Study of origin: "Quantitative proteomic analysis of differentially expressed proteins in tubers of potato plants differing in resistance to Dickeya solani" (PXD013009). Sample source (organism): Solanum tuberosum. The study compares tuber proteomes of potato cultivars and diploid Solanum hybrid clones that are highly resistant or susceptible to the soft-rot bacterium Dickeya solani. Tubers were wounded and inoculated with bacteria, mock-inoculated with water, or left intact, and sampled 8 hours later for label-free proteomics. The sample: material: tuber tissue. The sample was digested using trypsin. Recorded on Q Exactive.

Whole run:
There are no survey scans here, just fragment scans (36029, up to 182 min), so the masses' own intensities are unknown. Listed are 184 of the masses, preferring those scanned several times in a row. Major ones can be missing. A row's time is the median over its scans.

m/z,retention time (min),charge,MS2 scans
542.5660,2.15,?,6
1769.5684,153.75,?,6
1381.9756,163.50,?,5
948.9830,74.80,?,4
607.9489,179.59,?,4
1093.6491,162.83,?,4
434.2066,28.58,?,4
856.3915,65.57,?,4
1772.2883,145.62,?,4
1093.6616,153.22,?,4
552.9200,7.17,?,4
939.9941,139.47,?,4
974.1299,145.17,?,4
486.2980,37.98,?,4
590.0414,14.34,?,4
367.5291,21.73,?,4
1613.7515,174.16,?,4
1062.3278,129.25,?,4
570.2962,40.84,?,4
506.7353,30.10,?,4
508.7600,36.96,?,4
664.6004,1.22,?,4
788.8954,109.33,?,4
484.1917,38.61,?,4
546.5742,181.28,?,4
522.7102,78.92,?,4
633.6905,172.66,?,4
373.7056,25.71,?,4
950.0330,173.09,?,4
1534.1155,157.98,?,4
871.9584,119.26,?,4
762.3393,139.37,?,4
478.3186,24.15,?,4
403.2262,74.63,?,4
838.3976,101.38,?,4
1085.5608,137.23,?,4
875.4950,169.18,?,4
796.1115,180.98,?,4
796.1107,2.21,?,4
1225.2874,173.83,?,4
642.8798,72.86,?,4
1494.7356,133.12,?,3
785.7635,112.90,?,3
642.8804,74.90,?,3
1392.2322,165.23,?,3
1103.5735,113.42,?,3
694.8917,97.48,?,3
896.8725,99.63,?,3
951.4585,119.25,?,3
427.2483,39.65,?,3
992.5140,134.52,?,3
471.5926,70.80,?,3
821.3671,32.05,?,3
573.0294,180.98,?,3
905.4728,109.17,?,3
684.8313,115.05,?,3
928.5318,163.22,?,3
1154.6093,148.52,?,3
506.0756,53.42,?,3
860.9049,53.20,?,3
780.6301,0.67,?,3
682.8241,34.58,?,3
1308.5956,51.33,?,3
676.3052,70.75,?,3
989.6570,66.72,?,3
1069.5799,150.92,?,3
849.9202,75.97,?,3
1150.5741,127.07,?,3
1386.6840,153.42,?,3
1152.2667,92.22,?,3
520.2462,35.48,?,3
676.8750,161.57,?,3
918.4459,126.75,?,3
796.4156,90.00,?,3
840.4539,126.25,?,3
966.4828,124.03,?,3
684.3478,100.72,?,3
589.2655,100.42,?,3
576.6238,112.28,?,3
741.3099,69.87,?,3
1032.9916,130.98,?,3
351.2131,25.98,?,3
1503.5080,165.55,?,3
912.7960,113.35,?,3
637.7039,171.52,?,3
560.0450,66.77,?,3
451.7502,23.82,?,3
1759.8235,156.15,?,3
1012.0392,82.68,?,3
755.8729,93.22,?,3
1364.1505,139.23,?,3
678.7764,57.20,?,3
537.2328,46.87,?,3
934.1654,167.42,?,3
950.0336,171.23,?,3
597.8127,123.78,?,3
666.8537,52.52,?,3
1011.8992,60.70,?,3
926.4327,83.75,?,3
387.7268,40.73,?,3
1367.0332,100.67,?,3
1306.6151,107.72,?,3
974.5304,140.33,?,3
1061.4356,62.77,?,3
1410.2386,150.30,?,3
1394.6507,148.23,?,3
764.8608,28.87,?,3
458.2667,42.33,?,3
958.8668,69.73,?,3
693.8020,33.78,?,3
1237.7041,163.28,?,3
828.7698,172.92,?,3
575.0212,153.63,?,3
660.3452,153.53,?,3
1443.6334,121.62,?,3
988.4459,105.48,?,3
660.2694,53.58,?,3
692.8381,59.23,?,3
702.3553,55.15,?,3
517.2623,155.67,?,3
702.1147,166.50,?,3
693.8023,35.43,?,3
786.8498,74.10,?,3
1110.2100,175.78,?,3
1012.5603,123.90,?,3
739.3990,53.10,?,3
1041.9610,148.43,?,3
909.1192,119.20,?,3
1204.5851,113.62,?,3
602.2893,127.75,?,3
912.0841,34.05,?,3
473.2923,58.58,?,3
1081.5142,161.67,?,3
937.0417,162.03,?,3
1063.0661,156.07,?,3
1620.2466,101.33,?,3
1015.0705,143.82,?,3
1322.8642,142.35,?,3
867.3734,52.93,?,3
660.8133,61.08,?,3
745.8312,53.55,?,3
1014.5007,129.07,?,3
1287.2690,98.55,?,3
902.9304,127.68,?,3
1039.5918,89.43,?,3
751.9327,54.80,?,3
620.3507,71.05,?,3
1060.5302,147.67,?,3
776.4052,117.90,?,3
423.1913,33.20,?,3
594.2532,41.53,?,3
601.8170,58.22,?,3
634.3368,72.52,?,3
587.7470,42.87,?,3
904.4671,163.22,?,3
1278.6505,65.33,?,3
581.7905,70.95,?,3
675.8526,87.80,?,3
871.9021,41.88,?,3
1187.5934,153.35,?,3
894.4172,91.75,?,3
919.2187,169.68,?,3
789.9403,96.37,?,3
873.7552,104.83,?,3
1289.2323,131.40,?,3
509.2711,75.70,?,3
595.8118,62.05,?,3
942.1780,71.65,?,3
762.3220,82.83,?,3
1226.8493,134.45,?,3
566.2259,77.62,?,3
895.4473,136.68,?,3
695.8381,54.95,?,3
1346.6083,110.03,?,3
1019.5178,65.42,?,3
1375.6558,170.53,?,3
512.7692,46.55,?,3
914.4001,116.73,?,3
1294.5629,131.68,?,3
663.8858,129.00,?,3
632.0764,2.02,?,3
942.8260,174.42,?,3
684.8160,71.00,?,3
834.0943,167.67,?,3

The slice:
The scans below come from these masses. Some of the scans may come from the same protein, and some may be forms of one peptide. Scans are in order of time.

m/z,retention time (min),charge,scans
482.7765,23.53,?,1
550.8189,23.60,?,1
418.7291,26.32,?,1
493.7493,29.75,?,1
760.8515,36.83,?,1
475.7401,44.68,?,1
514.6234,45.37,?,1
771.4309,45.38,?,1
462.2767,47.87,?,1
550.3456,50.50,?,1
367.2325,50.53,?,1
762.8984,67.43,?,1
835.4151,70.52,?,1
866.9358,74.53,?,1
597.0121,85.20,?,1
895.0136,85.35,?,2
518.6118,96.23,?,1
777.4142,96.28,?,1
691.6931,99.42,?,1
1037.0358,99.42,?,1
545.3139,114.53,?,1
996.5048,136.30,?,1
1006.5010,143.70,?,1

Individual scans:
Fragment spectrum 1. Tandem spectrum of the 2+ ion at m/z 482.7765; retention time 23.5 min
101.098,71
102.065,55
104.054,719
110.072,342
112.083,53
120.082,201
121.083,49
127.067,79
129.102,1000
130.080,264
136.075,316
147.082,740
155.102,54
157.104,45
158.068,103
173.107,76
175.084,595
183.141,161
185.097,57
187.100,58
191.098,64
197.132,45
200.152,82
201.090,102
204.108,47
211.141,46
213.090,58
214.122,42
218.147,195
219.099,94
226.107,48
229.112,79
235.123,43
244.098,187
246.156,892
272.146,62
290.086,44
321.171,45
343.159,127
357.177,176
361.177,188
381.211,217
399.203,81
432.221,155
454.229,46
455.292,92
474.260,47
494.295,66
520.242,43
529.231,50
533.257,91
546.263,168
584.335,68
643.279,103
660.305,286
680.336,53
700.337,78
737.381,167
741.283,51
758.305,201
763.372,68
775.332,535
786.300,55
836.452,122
Proposed peptide: KVNEIYAK
Estimated probability: 0.90
Protein: Uncharacterized protein (KY290_004620, A0ABQ7WBQ5)
Annotated peaks: 129.102 y1-18, 136.075 imm Y, 381.211 y3, 218.147 y2, 737.381 y6, 836.452 y7, 584.335 b5, 494.295 y4, 474.260 prec-17(2+), 211.141 b2-17, 454.229 b4-17

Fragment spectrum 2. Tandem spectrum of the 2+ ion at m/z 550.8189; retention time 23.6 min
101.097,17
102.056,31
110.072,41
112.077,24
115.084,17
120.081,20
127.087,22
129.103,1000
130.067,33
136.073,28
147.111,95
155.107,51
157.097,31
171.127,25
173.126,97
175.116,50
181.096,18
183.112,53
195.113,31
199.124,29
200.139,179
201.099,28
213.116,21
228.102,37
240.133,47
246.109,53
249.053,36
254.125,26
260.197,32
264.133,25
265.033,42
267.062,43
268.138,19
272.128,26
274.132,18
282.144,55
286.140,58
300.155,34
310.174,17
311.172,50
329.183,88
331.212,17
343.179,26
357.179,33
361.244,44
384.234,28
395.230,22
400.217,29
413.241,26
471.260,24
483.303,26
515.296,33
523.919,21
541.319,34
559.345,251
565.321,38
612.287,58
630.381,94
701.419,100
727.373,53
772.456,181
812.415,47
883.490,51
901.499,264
Proposed peptide: AKEAAAPTTLK
Estimated probability: 0.99
Protein: ATP synthase 24 kDa subunit, mitochondrial (LOC102606142, M1CCF2)
Annotated peaks: 129.103 y1-18, 901.499 y9, 559.345 y5, 772.456 y8, 200.139 b2, 701.419 y7, 147.111 y1, 630.381 y6, 329.183 b3, 282.144 int PTT-18, 183.112 b2-17, 883.490 y9-18, 311.172 b3-18, 240.133 int AAP, 361.244 y3, 300.155 int PTT, 515.296 y10(2+), 260.197 y2, 102.056 imm E, 400.217 b4, 413.241 int PTTL, 471.260 b5

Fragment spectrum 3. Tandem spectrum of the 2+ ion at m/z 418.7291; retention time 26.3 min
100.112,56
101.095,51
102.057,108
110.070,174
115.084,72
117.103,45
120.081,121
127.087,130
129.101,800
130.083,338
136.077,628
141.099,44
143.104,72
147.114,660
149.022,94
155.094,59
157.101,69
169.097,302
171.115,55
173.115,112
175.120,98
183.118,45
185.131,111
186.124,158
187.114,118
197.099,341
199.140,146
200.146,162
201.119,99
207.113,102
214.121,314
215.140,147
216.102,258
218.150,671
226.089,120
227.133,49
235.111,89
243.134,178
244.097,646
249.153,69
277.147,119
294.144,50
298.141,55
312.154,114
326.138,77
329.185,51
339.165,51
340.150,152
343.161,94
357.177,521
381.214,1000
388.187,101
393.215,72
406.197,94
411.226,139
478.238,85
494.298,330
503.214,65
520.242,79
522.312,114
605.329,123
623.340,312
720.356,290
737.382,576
Against scan 1, the neutral mass is about 128.09 Da lighter. Recurring here: scan 1's y2, y3, y4 and y6.
Proposed peptide: VNEIYAK
Estimated probability: 0.99
Protein: Uncharacterized protein (KY290_004620, A0ABQ7WBQ5)
Annotated peaks: 381.214 y3, 129.101 y1-18, 218.150 y2, 147.114 y1, 136.077 imm Y, 737.382 y6, 357.177 int NEI, 494.298 y4, 214.121 b2, 623.340 y5, 720.356 y6-17, 243.134 int EI, 186.124 a2, 215.140 int EI-28, 605.329 y5-18, 388.187 int EIY-18, 343.161 b3, 406.197 int EIY, 520.242 int NEIY, 326.138 b3-17, 339.165 int NEI-18

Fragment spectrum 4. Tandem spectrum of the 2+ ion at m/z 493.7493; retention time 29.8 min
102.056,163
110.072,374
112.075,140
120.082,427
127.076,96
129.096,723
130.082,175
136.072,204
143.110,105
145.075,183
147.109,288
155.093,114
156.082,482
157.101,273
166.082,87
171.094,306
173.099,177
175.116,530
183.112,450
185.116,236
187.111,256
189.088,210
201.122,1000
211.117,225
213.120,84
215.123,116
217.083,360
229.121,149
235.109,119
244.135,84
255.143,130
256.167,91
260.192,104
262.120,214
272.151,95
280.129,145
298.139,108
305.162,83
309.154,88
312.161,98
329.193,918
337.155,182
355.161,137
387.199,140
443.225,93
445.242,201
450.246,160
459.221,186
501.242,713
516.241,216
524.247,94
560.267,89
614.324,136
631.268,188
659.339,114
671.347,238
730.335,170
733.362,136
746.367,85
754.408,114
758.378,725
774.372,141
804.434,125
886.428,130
Proposed peptide: EVSGLGDGPR
Estimated probability: 0.99
Protein: spermidine synthase (KY290_018346, A0ABQ7VDW6)
Annotated peaks: 201.122 a2, 329.193 y3, 758.378 y8, 501.242 y5, 175.116 y1, 671.347 y7, 102.056 a1, 229.121 b2, 355.161 b4-18, 614.324 y6, 255.143 y2-17, 298.139 b3-18

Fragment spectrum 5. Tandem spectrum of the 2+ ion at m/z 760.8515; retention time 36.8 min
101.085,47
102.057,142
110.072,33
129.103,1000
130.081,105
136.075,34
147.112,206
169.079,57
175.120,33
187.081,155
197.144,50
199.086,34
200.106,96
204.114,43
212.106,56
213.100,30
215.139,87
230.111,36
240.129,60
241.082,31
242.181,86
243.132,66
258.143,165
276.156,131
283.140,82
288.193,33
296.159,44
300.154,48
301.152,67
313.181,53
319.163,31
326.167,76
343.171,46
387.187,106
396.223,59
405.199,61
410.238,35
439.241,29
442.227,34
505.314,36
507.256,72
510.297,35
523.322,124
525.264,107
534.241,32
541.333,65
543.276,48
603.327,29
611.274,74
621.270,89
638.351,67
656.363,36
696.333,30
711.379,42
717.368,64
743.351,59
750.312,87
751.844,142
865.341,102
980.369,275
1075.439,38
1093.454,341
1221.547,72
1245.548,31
Proposed peptide: EGLKLDDESEEEK
Estimated probability: 0.99
Protein: Histidine kinase/HSP90-like ATPase domain-containing protein (KY290_028003, A0ABQ7UGM6)
Annotated peaks: 129.103 y1-18, 1093.454 y9, 980.369 y8, 147.112 y1, 258.143 y2-18, 102.057 a1, 751.844 prec-18(2+), 276.156 y2, 523.322 b5-18, 387.187 y3-18, 865.341 y7, 621.270 y5, 750.312 y6, 611.274 y10(2+), 1221.547 y10, 638.351 b6-18, 541.333 b5, 405.199 y3, 300.154 b3, 1075.439 y9-18, 656.363 b6, 410.238 b4-18, 534.241 y4, 1245.548 b11, 696.333 y12(2+)

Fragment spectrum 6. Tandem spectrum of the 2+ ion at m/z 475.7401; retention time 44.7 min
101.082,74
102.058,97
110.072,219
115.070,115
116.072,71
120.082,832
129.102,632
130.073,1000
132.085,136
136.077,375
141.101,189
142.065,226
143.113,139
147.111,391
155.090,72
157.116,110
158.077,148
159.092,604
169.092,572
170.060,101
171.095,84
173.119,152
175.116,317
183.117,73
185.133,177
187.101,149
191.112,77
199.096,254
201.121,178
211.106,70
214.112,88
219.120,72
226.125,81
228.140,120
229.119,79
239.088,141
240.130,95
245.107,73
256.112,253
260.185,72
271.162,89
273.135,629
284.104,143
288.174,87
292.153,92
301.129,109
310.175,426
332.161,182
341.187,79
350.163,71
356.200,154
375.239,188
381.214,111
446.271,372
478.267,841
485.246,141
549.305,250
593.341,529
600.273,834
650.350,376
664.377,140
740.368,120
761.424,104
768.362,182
Proposed peptide: NWTAPAYK
Estimated probability: 0.99
Protein: dihydroxy-acid dehydratase (KY290_012161, A0ABQ7W2Q6)
Annotated peaks: 478.267 y4, 129.102 y1-18, 273.135 a2, 159.092 imm W, 310.175 y2, 147.111 y1, 650.350 y6, 136.077 imm Y, 549.305 y5, 332.161 int PAY, 284.104 b2-17, 381.214 y3, 301.129 b2

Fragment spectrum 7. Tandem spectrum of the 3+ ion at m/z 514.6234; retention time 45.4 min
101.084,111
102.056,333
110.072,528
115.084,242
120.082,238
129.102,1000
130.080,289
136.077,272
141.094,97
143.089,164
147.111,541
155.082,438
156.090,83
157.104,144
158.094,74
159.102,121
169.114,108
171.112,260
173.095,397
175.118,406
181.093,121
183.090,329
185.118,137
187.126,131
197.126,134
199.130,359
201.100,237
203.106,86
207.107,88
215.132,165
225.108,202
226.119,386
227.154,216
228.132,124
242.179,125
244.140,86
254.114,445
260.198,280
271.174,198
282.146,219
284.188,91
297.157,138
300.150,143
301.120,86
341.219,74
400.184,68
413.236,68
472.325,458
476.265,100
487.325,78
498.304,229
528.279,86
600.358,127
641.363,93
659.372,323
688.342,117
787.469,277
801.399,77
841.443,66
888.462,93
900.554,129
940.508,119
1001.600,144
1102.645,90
Proposed peptide: EAAAPTTLKGDQVLK
Estimated probability: 0.99
Protein: ATP synthase 24 kDa subunit, mitochondrial (LOC102606142, M1CCF2)
Annotated peaks: 129.102 y1-18, 147.111 y1, 254.114 b3-18, 173.095 a2, 102.056 a1, 659.372 y6, 260.198 y2, 787.469 y7, 1001.600 y9, 900.554 y8, 600.358 y11(2+), 940.508 b10, 641.363 y6-18, 1102.645 y10, 528.279 b11(2+), 487.325 y4, 341.219 int QVL, 400.184 int GDQV

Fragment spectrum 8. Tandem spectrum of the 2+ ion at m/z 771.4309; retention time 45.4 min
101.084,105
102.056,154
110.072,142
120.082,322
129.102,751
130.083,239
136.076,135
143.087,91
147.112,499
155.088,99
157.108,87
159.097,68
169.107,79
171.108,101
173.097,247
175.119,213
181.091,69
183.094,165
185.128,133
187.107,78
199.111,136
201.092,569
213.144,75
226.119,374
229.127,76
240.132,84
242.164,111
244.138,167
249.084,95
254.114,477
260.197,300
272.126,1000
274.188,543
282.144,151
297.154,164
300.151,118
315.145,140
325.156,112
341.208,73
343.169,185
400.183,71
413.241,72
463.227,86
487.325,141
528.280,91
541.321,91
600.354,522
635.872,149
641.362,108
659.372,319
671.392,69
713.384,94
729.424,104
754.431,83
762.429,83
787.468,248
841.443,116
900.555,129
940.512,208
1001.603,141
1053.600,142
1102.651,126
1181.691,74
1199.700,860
The same neutral mass as scan 7, in a different charge state and at about the same time. The peaks in common include scan 7's y2, y4, y6, y7, y8, y9, y10 and y11(2+).
Proposed peptide: EAAAPTTLKGDQVLK
Estimated probability: 0.99
Protein: ATP synthase 24 kDa subunit, mitochondrial (LOC102606142, M1CCF2)
Annotated peaks: 272.126 b3, 1199.700 y11, 129.102 y1-18, 600.354 y11(2+), 147.112 y1, 254.114 b3-18, 659.372 y6, 260.197 y2, 787.468 y7, 940.512 b10, 102.056 a1, 635.872 y12(2+), 1001.603 y9, 487.325 y4, 900.555 y8, 1102.651 y10, 641.362 y6-18, 762.429 prec-18(2+), 1181.691 y11-18, 413.241 int PTTL, 400.183 int GDQV, 671.392 y13(2+)

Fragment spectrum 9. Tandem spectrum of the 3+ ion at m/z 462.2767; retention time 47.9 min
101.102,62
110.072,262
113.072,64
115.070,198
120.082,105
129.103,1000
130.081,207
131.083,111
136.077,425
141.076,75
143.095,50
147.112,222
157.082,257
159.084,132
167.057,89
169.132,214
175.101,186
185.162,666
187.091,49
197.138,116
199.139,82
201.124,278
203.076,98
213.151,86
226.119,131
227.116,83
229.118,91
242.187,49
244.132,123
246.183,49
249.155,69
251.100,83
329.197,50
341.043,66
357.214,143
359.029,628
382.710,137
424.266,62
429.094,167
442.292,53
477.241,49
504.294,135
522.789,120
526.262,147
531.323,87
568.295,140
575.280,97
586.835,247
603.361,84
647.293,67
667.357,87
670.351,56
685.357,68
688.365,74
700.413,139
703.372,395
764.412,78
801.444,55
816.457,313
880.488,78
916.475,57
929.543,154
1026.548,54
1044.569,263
Proposed peptide: VIKDILGDRVEK
Estimated probability: 0.99
Protein: Histidine kinase/HSP90-like ATPase domain-containing protein (KY290_028003, A0ABQ7UGM6)
Annotated peaks: 129.103 y1-18, 185.162 a2, 703.372 y6, 816.457 y7, 1044.569 y9, 586.835 y10(2+), 147.112 y1, 929.543 y8, 357.214 y3-18, 522.789 y9(2+), 531.323 y4, 685.357 y6-18, 1026.548 y9-18

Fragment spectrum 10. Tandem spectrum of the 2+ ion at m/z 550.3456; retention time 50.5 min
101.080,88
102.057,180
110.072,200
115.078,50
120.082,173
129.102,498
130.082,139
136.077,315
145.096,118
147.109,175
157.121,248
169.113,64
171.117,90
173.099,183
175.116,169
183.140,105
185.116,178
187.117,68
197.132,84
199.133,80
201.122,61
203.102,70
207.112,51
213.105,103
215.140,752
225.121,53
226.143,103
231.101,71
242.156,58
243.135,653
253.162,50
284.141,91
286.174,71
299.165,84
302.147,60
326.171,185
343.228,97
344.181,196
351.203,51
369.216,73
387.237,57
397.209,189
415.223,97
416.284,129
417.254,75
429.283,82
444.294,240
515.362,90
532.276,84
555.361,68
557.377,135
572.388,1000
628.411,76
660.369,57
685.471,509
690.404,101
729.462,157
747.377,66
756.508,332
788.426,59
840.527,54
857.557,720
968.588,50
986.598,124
Proposed peptide: LETAIGVLRK
Estimated probability: 0.99
Protein: ATP synthase 24 kDa subunit, mitochondrial (LOC102606142, M1CCF2)
Annotated peaks: 572.388 y5, 215.140 a2, 857.557 y8, 243.135 b2, 685.471 y6, 129.102 y1-18, 756.508 y7, 344.181 b3, 397.209 b4-18, 326.171 b3-18, 102.057 imm E, 986.598 y9, 415.223 b4, 515.362 y4, 429.283 y8(2+), 286.174 int TAI, 555.361 y5-17, 840.527 y8-17, 225.121 b2-18, 968.588 y9-18

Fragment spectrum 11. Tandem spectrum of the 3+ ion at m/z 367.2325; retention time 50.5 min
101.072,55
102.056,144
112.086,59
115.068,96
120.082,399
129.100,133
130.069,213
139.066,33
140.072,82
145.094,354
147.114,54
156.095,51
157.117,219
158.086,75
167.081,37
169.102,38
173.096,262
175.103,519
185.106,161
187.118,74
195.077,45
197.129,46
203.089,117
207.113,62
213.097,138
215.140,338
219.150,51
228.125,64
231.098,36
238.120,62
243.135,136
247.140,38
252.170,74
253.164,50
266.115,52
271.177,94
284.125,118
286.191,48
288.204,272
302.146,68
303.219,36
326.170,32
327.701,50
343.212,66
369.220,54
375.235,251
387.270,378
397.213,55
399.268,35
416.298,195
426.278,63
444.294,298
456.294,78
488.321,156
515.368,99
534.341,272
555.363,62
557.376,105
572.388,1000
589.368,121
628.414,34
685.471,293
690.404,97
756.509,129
Same neutral mass as scan 10, at another charge and at about the same time. Recurring here: that scan's b2, y4, y5, y6 and y7.
Proposed peptide: LETAIGVLRK
Estimated probability: 0.99
Protein: ATP synthase 24 kDa subunit, mitochondrial (LOC102606142, M1CCF2)
Annotated peaks: 572.388 y5, 215.140 a2, 685.471 y6, 416.298 y3, 102.056 imm E, 243.135 b2, 756.509 y7, 515.368 y4, 555.363 y5-17, 112.086 imm R-17, 397.213 b4-18, 147.114 y1, 286.191 y2-17, 399.268 y3-17, 326.170 b3-18

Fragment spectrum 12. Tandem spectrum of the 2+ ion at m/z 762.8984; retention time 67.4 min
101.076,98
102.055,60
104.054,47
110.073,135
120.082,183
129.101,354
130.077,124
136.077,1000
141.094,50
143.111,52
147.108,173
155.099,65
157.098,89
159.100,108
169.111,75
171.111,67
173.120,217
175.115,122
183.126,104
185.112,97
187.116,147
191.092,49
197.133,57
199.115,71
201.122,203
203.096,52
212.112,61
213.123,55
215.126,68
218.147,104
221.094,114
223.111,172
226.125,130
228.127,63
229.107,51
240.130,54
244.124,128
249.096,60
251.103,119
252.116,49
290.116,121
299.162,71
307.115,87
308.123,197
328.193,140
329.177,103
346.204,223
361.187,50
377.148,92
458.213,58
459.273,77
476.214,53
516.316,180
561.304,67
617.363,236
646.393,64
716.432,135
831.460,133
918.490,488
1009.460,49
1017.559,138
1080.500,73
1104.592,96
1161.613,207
Proposed peptide: LSYGSVSDVTGIQAK
Estimated probability: 0.99
Protein: Uncharacterized protein (KY290_026562, A0ABQ7UYV7)
Annotated peaks: 136.077 imm Y, 918.490 y9, 129.101 y1-18, 617.363 y6, 1161.613 y12, 201.122 b2, 308.123 int SYG, 516.316 y5, 1017.559 y10, 716.432 y7, 831.460 y8, 290.116 int SYG-18, 218.147 y2, 1104.592 y11

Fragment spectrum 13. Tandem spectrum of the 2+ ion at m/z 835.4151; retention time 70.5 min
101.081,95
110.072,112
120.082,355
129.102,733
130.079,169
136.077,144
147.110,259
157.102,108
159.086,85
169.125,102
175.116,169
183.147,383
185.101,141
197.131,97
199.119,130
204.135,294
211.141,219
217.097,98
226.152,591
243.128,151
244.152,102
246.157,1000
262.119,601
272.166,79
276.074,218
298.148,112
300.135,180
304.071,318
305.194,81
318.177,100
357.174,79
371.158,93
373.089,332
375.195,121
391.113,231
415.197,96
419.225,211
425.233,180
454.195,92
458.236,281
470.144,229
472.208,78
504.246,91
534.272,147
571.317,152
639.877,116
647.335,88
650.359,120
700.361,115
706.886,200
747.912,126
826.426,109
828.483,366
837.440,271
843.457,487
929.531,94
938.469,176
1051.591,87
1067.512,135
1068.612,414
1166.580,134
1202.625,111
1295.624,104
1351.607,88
Proposed peptide: FNIEVETHEIPDAR
Estimated probability: 0.99
Protein: ATP synthase 24 kDa subunit, mitochondrial (LOC102606142, M1CCF2)
Annotated peaks: 246.157 y2, 262.119 b2, 120.082 imm F, 458.236 y4, 938.469 y8, 175.116 y1, 571.317 y5, 1067.512 y9, 1166.580 y10, 700.361 y6, 110.072 imm H, 1295.624 y11, 504.246 b4, 357.174 int NIE

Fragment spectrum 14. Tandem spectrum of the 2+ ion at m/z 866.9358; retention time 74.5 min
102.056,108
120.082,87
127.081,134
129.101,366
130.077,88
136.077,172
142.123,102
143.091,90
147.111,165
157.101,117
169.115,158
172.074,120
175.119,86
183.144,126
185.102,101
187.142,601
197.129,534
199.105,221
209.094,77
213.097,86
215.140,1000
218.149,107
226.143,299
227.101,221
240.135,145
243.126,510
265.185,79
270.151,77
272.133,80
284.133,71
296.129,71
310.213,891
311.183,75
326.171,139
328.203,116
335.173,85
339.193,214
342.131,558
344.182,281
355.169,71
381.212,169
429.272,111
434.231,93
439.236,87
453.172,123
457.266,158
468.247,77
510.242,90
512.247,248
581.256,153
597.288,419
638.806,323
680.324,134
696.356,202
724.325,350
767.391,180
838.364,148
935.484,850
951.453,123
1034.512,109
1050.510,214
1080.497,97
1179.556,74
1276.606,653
Proposed peptide: ITIEPEDPAAVSEYAK
Estimated probability: 0.99
Protein: ATP synthase 24 kDa subunit, mitochondrial (LOC102606142, M1CCF2)
Annotated peaks: 215.140 b2, 310.213 b3-18, 935.484 y9, 1276.606 y12, 187.142 a2, 342.131 int PED, 197.129 b2-18, 597.288 y5, 129.101 y1-18, 638.806 y12(2+), 344.182 int TIE, 227.101 int EP, 1050.510 y10, 696.356 y6, 767.391 y7, 136.077 imm Y, 381.212 y3, 147.111 y1, 457.266 b4, 581.256 int PEDPAA, 240.135 int PAA, 326.171 int TIE-18, 429.272 a4, 102.056 imm E, 218.149 y2, 468.247 y9(2+), 209.094 int EP-18, 1179.556 y11

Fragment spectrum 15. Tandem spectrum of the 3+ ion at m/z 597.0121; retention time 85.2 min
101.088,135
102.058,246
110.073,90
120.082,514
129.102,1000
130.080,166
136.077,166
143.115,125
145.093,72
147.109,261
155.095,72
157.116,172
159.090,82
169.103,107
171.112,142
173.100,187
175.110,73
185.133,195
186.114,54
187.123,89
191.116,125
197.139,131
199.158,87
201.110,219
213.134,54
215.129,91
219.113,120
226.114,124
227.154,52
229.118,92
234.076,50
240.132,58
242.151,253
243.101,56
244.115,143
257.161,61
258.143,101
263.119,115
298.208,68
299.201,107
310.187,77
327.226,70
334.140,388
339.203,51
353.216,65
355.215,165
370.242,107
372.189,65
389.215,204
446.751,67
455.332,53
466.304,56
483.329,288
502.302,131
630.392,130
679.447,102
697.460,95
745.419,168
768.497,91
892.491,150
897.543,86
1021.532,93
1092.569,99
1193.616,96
Proposed peptide: KGIALLTAEFDKINQK
Estimated probability: 0.99
Protein: ATP synthase 24 kDa subunit, mitochondrial (LOC102606142, M1CCF2)
Annotated peaks: 129.102 y1-18, 120.082 imm F, 483.329 b5, 242.151 int GIA, 389.215 y3, 745.419 y6, 892.491 y7, 502.302 y4, 630.392 y5, 370.242 b4, 679.447 b7-18, 258.143 y2-17, 1092.569 y9, 1193.616 y10, 697.460 b7, 1021.532 y8, 768.497 b8, 897.543 b9, 446.751 y7(2+), 353.216 b4-17, 372.189 y3-17, 257.161 y2-18, 466.304 b5-17, 455.332 a5

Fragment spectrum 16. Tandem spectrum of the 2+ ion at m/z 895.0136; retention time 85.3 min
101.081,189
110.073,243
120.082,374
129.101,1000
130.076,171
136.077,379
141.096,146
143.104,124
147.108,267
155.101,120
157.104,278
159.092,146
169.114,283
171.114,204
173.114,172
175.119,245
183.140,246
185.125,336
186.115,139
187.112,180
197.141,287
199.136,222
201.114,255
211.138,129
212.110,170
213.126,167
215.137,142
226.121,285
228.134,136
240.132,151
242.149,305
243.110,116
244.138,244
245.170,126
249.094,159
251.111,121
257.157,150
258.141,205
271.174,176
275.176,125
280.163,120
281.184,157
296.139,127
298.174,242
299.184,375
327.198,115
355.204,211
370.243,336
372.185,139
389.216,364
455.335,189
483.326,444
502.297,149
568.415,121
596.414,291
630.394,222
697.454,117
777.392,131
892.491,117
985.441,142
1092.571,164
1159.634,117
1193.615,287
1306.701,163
Same neutral mass as scan 15, at another charge and at about the same time. Recurring here: scan 15's b5, b7, y3, y4, y5, y7, y9 and y10.
Proposed peptide: KGIALLTAEFDKINQK
Estimated probability: 0.99
Protein: ATP synthase 24 kDa subunit, mitochondrial (LOC102606142, M1CCF2)
Annotated peaks: 129.101 y1-18, 483.326 b5, 120.082 imm F, 389.216 y3, 370.243 b4, 242.149 int GIA, 596.414 b6, 1193.615 y10, 630.394 y5, 258.141 y2-17, 455.335 a5, 1092.571 y9, 1306.701 y11, 502.297 y4, 372.185 y3-17, 275.176 y2, 568.415 a6, 697.454 b7, 1159.634 b11, 892.491 y7

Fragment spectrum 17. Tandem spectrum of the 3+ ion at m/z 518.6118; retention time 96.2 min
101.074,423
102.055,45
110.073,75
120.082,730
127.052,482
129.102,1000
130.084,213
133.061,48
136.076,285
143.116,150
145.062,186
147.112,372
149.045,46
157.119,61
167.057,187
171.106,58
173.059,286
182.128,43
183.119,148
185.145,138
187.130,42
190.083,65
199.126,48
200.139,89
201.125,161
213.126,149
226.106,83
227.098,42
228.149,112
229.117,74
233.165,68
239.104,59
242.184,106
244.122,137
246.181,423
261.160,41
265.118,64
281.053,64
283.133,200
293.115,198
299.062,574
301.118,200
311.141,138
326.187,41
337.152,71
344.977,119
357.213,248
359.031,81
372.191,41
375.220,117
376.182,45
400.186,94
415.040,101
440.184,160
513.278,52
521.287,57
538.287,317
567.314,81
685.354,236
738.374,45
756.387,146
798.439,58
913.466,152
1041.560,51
Proposed peptide: GDQVLKDIFYEVK
Estimated probability: 0.99
Protein: ATP synthase 24 kDa subunit, mitochondrial (LOC102606142, M1CCF2)
Annotated peaks: 129.102 y1-18, 120.082 imm F, 246.181 y2, 147.112 y1, 538.287 y4, 173.059 b2, 136.076 imm Y, 357.213 y3-18, 685.354 y5, 130.084 y1-17, 301.118 b3, 293.115 int YE, 145.062 a2, 201.125 int DI-28, 440.184 int FYE, 913.466 y7, 756.387 b7, 311.141 int FY, 375.220 y3, 242.184 int LK, 400.186 b4, 229.117 int DI, 233.165 int IF-28, 265.118 int YE-28, 798.439 y6, 521.287 y8(2+), 1041.560 y8, 102.055 imm E, 738.374 b7-18, 261.160 int IF

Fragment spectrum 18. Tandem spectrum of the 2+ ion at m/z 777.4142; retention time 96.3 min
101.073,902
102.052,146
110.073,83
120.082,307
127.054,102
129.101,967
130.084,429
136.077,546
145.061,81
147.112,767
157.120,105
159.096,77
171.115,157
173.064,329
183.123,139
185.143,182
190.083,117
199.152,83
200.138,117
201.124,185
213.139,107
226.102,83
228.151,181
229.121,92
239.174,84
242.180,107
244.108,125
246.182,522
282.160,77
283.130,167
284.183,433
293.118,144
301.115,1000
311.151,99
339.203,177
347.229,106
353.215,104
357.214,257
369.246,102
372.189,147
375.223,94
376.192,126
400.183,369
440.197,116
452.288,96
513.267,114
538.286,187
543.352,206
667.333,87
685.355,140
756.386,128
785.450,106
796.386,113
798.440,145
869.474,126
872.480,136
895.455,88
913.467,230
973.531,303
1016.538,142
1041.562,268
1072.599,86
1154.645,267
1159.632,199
The same neutral mass as scan 17, at another charge and at about the same time. Recurring here: scan 17's y1, y2, y3, y4, y5, y6, y7 and y8.
Proposed peptide: GDQVLKDIFYEVK
Estimated probability: 0.99
Protein: ATP synthase 24 kDa subunit, mitochondrial (LOC102606142, M1CCF2)
Annotated peaks: 301.115 b3, 129.101 y1-18, 147.112 y1, 136.077 imm Y, 246.182 y2, 130.084 y1-17, 400.183 b4, 120.082 imm F, 1041.562 y8, 1154.645 y9, 357.214 y3-18, 913.467 y7, 538.286 y4, 372.189 a4, 798.440 y6, 1016.538 b9, 685.355 y5, 756.386 b7, 869.474 b8, 513.267 b5, 375.223 y3, 895.455 y7-18, 145.061 a2

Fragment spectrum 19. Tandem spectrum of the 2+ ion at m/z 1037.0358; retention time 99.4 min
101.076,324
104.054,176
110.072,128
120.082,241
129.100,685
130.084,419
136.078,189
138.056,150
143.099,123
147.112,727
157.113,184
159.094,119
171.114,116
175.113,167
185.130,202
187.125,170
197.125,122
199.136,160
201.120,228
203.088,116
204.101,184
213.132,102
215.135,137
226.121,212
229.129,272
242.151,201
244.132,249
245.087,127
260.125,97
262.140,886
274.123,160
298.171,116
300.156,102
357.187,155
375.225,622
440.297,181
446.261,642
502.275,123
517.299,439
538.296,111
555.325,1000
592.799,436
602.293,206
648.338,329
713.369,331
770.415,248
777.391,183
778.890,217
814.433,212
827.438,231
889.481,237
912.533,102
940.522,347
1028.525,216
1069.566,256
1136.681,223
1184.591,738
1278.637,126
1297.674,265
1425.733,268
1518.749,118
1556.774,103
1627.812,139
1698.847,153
Proposed peptide: RGLIDSQGIEDLQMAALDK
Estimated probability: 0.99
Protein: ATP synthase 24 kDa subunit, mitochondrial (LOC102606142, M1CCF2)
Annotated peaks: 555.325 b5, 262.140 y2, 1184.591 b11, 147.112 y1, 446.261 y4, 375.225 y3, 517.299 y5, 592.799 b11(2+), 130.084 y1-17, 940.522 b9, 713.369 b13(2+), 648.338 y6, 1425.733 b13, 1297.674 b12, 1069.566 b10, 244.132 y2-18, 770.415 b7, 889.481 y8, 827.438 b8, 778.890 b14(2+), 1028.525 prec-17(2+), 185.130 int AL, 242.151 int LQ, 440.297 b4, 104.054 imm M, 274.123 int MAA, 1698.847 b16, 1627.812 b15, 1518.749 y14, 171.114 int GL, 538.296 b5-17, 1556.774 b14, 912.533 a9, 300.156 int GIE

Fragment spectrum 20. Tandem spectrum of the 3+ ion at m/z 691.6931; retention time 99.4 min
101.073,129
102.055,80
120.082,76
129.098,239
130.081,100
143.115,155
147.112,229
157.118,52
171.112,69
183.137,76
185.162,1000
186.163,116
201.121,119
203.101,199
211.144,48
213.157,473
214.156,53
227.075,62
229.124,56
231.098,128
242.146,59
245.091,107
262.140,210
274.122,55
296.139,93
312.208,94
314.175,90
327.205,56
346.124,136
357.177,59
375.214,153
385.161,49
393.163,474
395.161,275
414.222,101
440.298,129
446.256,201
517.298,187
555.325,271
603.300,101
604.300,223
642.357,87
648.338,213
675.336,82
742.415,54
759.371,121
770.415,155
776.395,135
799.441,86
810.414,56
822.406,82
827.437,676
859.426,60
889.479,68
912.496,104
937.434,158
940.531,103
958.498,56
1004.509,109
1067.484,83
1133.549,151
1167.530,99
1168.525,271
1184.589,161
The same neutral mass as scan 19, in a different charge state and at about the same time. Recurring here: scan 19's b8, b11, y1, y2, y4, y5, y6 and y8.
Proposed peptide: RGLIDSQGIEDLQMAALDK
Estimated probability: 0.99
Protein: ATP synthase 24 kDa subunit, mitochondrial (LOC102606142, M1CCF2)
Annotated peaks: 827.437 b8, 555.325 b5, 147.112 y1, 648.338 y6, 262.140 y2, 446.256 y4, 517.298 y5, 1184.589 b11, 770.415 b7, 1133.549 y10, 776.395 y7, 440.298 b4, 759.371 y7-17, 1004.509 y9, 414.222 b8(2+), 642.357 b6, 799.441 a8, 102.055 imm E, 889.479 y8, 357.177 int DLQ, 810.414 b8-17, 274.122 int MAA, 742.415 a7

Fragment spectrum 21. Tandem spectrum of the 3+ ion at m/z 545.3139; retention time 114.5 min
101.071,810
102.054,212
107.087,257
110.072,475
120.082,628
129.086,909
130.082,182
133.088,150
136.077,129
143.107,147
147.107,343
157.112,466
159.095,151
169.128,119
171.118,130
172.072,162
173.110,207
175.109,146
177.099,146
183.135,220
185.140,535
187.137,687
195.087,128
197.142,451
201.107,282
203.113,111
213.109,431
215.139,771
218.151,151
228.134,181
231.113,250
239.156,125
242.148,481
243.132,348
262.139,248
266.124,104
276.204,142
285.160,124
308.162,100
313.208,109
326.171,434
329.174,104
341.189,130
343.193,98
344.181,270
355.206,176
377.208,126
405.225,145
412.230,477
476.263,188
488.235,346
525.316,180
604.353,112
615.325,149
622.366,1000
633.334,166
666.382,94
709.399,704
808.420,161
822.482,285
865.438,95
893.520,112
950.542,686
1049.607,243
Proposed peptide: GALETLVGALSPIGHAK
Estimated probability: 0.99
Protein: Golgin candidate 6 (KY290_034841, A0ABQ7U666)
Annotated peaks: 622.366 y6, 101.071 a2, 709.399 y7, 950.542 y10, 242.148 b3, 412.230 y4, 110.072 imm H, 326.171 int LET-18, 822.482 y8, 344.181 int LET, 1049.607 y11, 102.054 imm E, 476.263 int PIGHA, 228.134 int VGA, 525.316 y5, 355.206 y3, 218.151 y2, 405.225 int PIGH, 893.520 y9, 266.124 int GHA, 666.382 b7-18

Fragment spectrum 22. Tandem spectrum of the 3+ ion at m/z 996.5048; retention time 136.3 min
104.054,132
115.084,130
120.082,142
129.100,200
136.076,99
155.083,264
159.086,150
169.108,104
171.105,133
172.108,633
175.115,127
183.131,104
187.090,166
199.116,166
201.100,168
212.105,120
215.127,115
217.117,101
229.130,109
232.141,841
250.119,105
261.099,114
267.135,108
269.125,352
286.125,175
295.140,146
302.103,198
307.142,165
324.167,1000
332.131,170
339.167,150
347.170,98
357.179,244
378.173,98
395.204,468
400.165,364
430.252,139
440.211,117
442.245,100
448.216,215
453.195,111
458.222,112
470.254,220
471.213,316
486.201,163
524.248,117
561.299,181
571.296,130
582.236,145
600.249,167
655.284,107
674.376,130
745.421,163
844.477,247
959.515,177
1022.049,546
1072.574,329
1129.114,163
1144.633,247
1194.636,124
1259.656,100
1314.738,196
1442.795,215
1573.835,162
Proposed peptide: GGPGMAEMLTPTSAIMGAGLGKDVALLTDGR
Estimated probability: 0.99
Protein: dihydroxy-acid dehydratase (KY290_012161, A0ABQ7W2Q6)
Annotated peaks: 232.141 y2, 1022.049 y21(2+), 400.165 b5, 269.125 b4, 1072.574 y22(2+), 155.083 int GP, 1144.633 y11, 357.179 int PTSA, 1442.795 y15, 448.216 y4, 1314.738 y13, 561.299 y5, 959.515 y9, 332.131 int MAE, 600.249 b7, 745.421 y7, 486.201 int PGMAE, 1129.114 y23(2+), 1573.835 y16, 582.236 b7-18, 104.054 imm M, 1194.636 y24(2+), 212.105 b3, 453.195 b6-18, 347.170 y3

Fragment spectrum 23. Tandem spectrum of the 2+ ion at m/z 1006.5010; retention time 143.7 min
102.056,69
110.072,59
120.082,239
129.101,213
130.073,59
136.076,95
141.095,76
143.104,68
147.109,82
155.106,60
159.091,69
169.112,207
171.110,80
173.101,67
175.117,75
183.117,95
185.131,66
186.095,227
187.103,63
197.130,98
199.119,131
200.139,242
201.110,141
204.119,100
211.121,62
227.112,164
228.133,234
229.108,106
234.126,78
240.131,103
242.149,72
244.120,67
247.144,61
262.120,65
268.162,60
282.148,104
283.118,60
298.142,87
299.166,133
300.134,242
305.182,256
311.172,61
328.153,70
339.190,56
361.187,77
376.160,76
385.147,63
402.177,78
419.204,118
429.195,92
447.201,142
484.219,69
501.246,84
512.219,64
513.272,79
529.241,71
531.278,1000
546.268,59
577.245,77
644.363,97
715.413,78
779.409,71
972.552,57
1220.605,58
Proposed peptide: ANNFVFVSGC(mmts)LGLIPETGK
Estimated probability: 0.90
Protein: Uncharacterized protein (KY290_004620, A0ABQ7WBQ5)
Annotated peaks: 531.278 y5, 305.182 y3, 300.134 b3, 120.082 imm F, 129.101 y1-18, 447.201 b4, 419.204 a4, 644.363 y6, 513.272 y5-18, 361.187 int NFV, 376.160 int NNF, 529.241 b5-17, 328.153 int PET, 102.056 imm E, 546.268 b5, 1220.605 y12

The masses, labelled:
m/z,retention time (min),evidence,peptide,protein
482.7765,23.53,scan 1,KVNEIYAK,Uncharacterized protein (A0ABQ7WBQ5)
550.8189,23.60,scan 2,AKEAAAPTTLK,"ATP synthase 24 kDa subunit, mitochondrial (M1CCF2)"
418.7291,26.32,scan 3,VNEIYAK,Uncharacterized protein (A0ABQ7WBQ5)
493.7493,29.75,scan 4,EVSGLGDGPR,spermidine synthase (A0ABQ7VDW6)
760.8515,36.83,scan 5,EGLKLDDESEEEK,Histidine kinase/HSP90-like ATPase domain-containing protein (A0ABQ7UGM6)
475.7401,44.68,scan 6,NWTAPAYK,dihydroxy-acid dehydratase (A0ABQ7W2Q6)
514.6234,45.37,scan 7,EAAAPTTLKGDQVLK,"ATP synthase 24 kDa subunit, mitochondrial (M1CCF2)"
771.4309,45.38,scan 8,EAAAPTTLKGDQVLK,"ATP synthase 24 kDa subunit, mitochondrial (M1CCF2)"
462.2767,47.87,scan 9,VIKDILGDRVEK,Histidine kinase/HSP90-like ATPase domain-containing protein (A0ABQ7UGM6)
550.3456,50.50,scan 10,LETAIGVLRK,"ATP synthase 24 kDa subunit, mitochondrial (M1CCF2)"
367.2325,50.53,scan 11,LETAIGVLRK,"ATP synthase 24 kDa subunit, mitochondrial (M1CCF2)"
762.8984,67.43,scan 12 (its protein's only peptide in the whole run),LSYGSVSDVTGIQAK,Uncharacterized protein (A0ABQ7UYV7) (rests on one peptide)
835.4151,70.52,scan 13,FNIEVETHEIPDAR,"ATP synthase 24 kDa subunit, mitochondrial (M1CCF2)"
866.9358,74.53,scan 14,ITIEPEDPAAVSEYAK,"ATP synthase 24 kDa subunit, mitochondrial (M1CCF2)"
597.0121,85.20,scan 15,KGIALLTAEFDKINQK,"ATP synthase 24 kDa subunit, mitochondrial (M1CCF2)"
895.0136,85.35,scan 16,KGIALLTAEFDKINQK,"ATP synthase 24 kDa subunit, mitochondrial (M1CCF2)"
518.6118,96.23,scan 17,GDQVLKDIFYEVK,"ATP synthase 24 kDa subunit, mitochondrial (M1CCF2)"
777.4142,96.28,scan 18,GDQVLKDIFYEVK,"ATP synthase 24 kDa subunit, mitochondrial (M1CCF2)"
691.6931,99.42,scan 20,RGLIDSQGIEDLQMAALDK,"ATP synthase 24 kDa subunit, mitochondrial (M1CCF2)"
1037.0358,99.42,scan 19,RGLIDSQGIEDLQMAALDK,"ATP synthase 24 kDa subunit, mitochondrial (M1CCF2)"
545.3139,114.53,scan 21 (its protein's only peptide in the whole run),GALETLVGALSPIGHAK,Golgin candidate 6 (A0ABQ7U666) (rests on one peptide)
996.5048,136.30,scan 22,GGPGMAEMLTPTSAIMGAGLGKDVALLTDGR,dihydroxy-acid dehydratase (A0ABQ7W2Q6)
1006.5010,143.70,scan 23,ANNFVFVSGC(mmts)LGLIPETGK,Uncharacterized protein (A0ABQ7WBQ5)

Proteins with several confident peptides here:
- Scans 1, 3 and 23: 3 peptides of Uncharacterized protein (KY290_004620, A0ABQ7WBQ5). These scans cover residues 85-103 and 149-156 of its 187 residues.
- Scans 2, 7, 8, 10, 11, 13, 14, 15, 16, 17, 18, 19 and 20: 8 peptides of ATP synthase 24 kDa subunit, mitochondrial (LOC102606142, M1CCF2). These scans cover residues 34-57, 60-69, 72-87, 107-120, 133-151 and 166-181 of its 242 residues.
- Scans 5 and 9: 2 peptides of Histidine kinase/HSP90-like ATPase domain-containing protein (KY290_028003, A0ABQ7UGM6). These scans cover residues 523-535 and 551-562 of its 704 residues.
- Scans 6 and 22: 2 peptides of dihydroxy-acid dehydratase (KY290_012161, A0ABQ7W2Q6). These scans cover residues 510-540 and 596-603 of its 627 residues.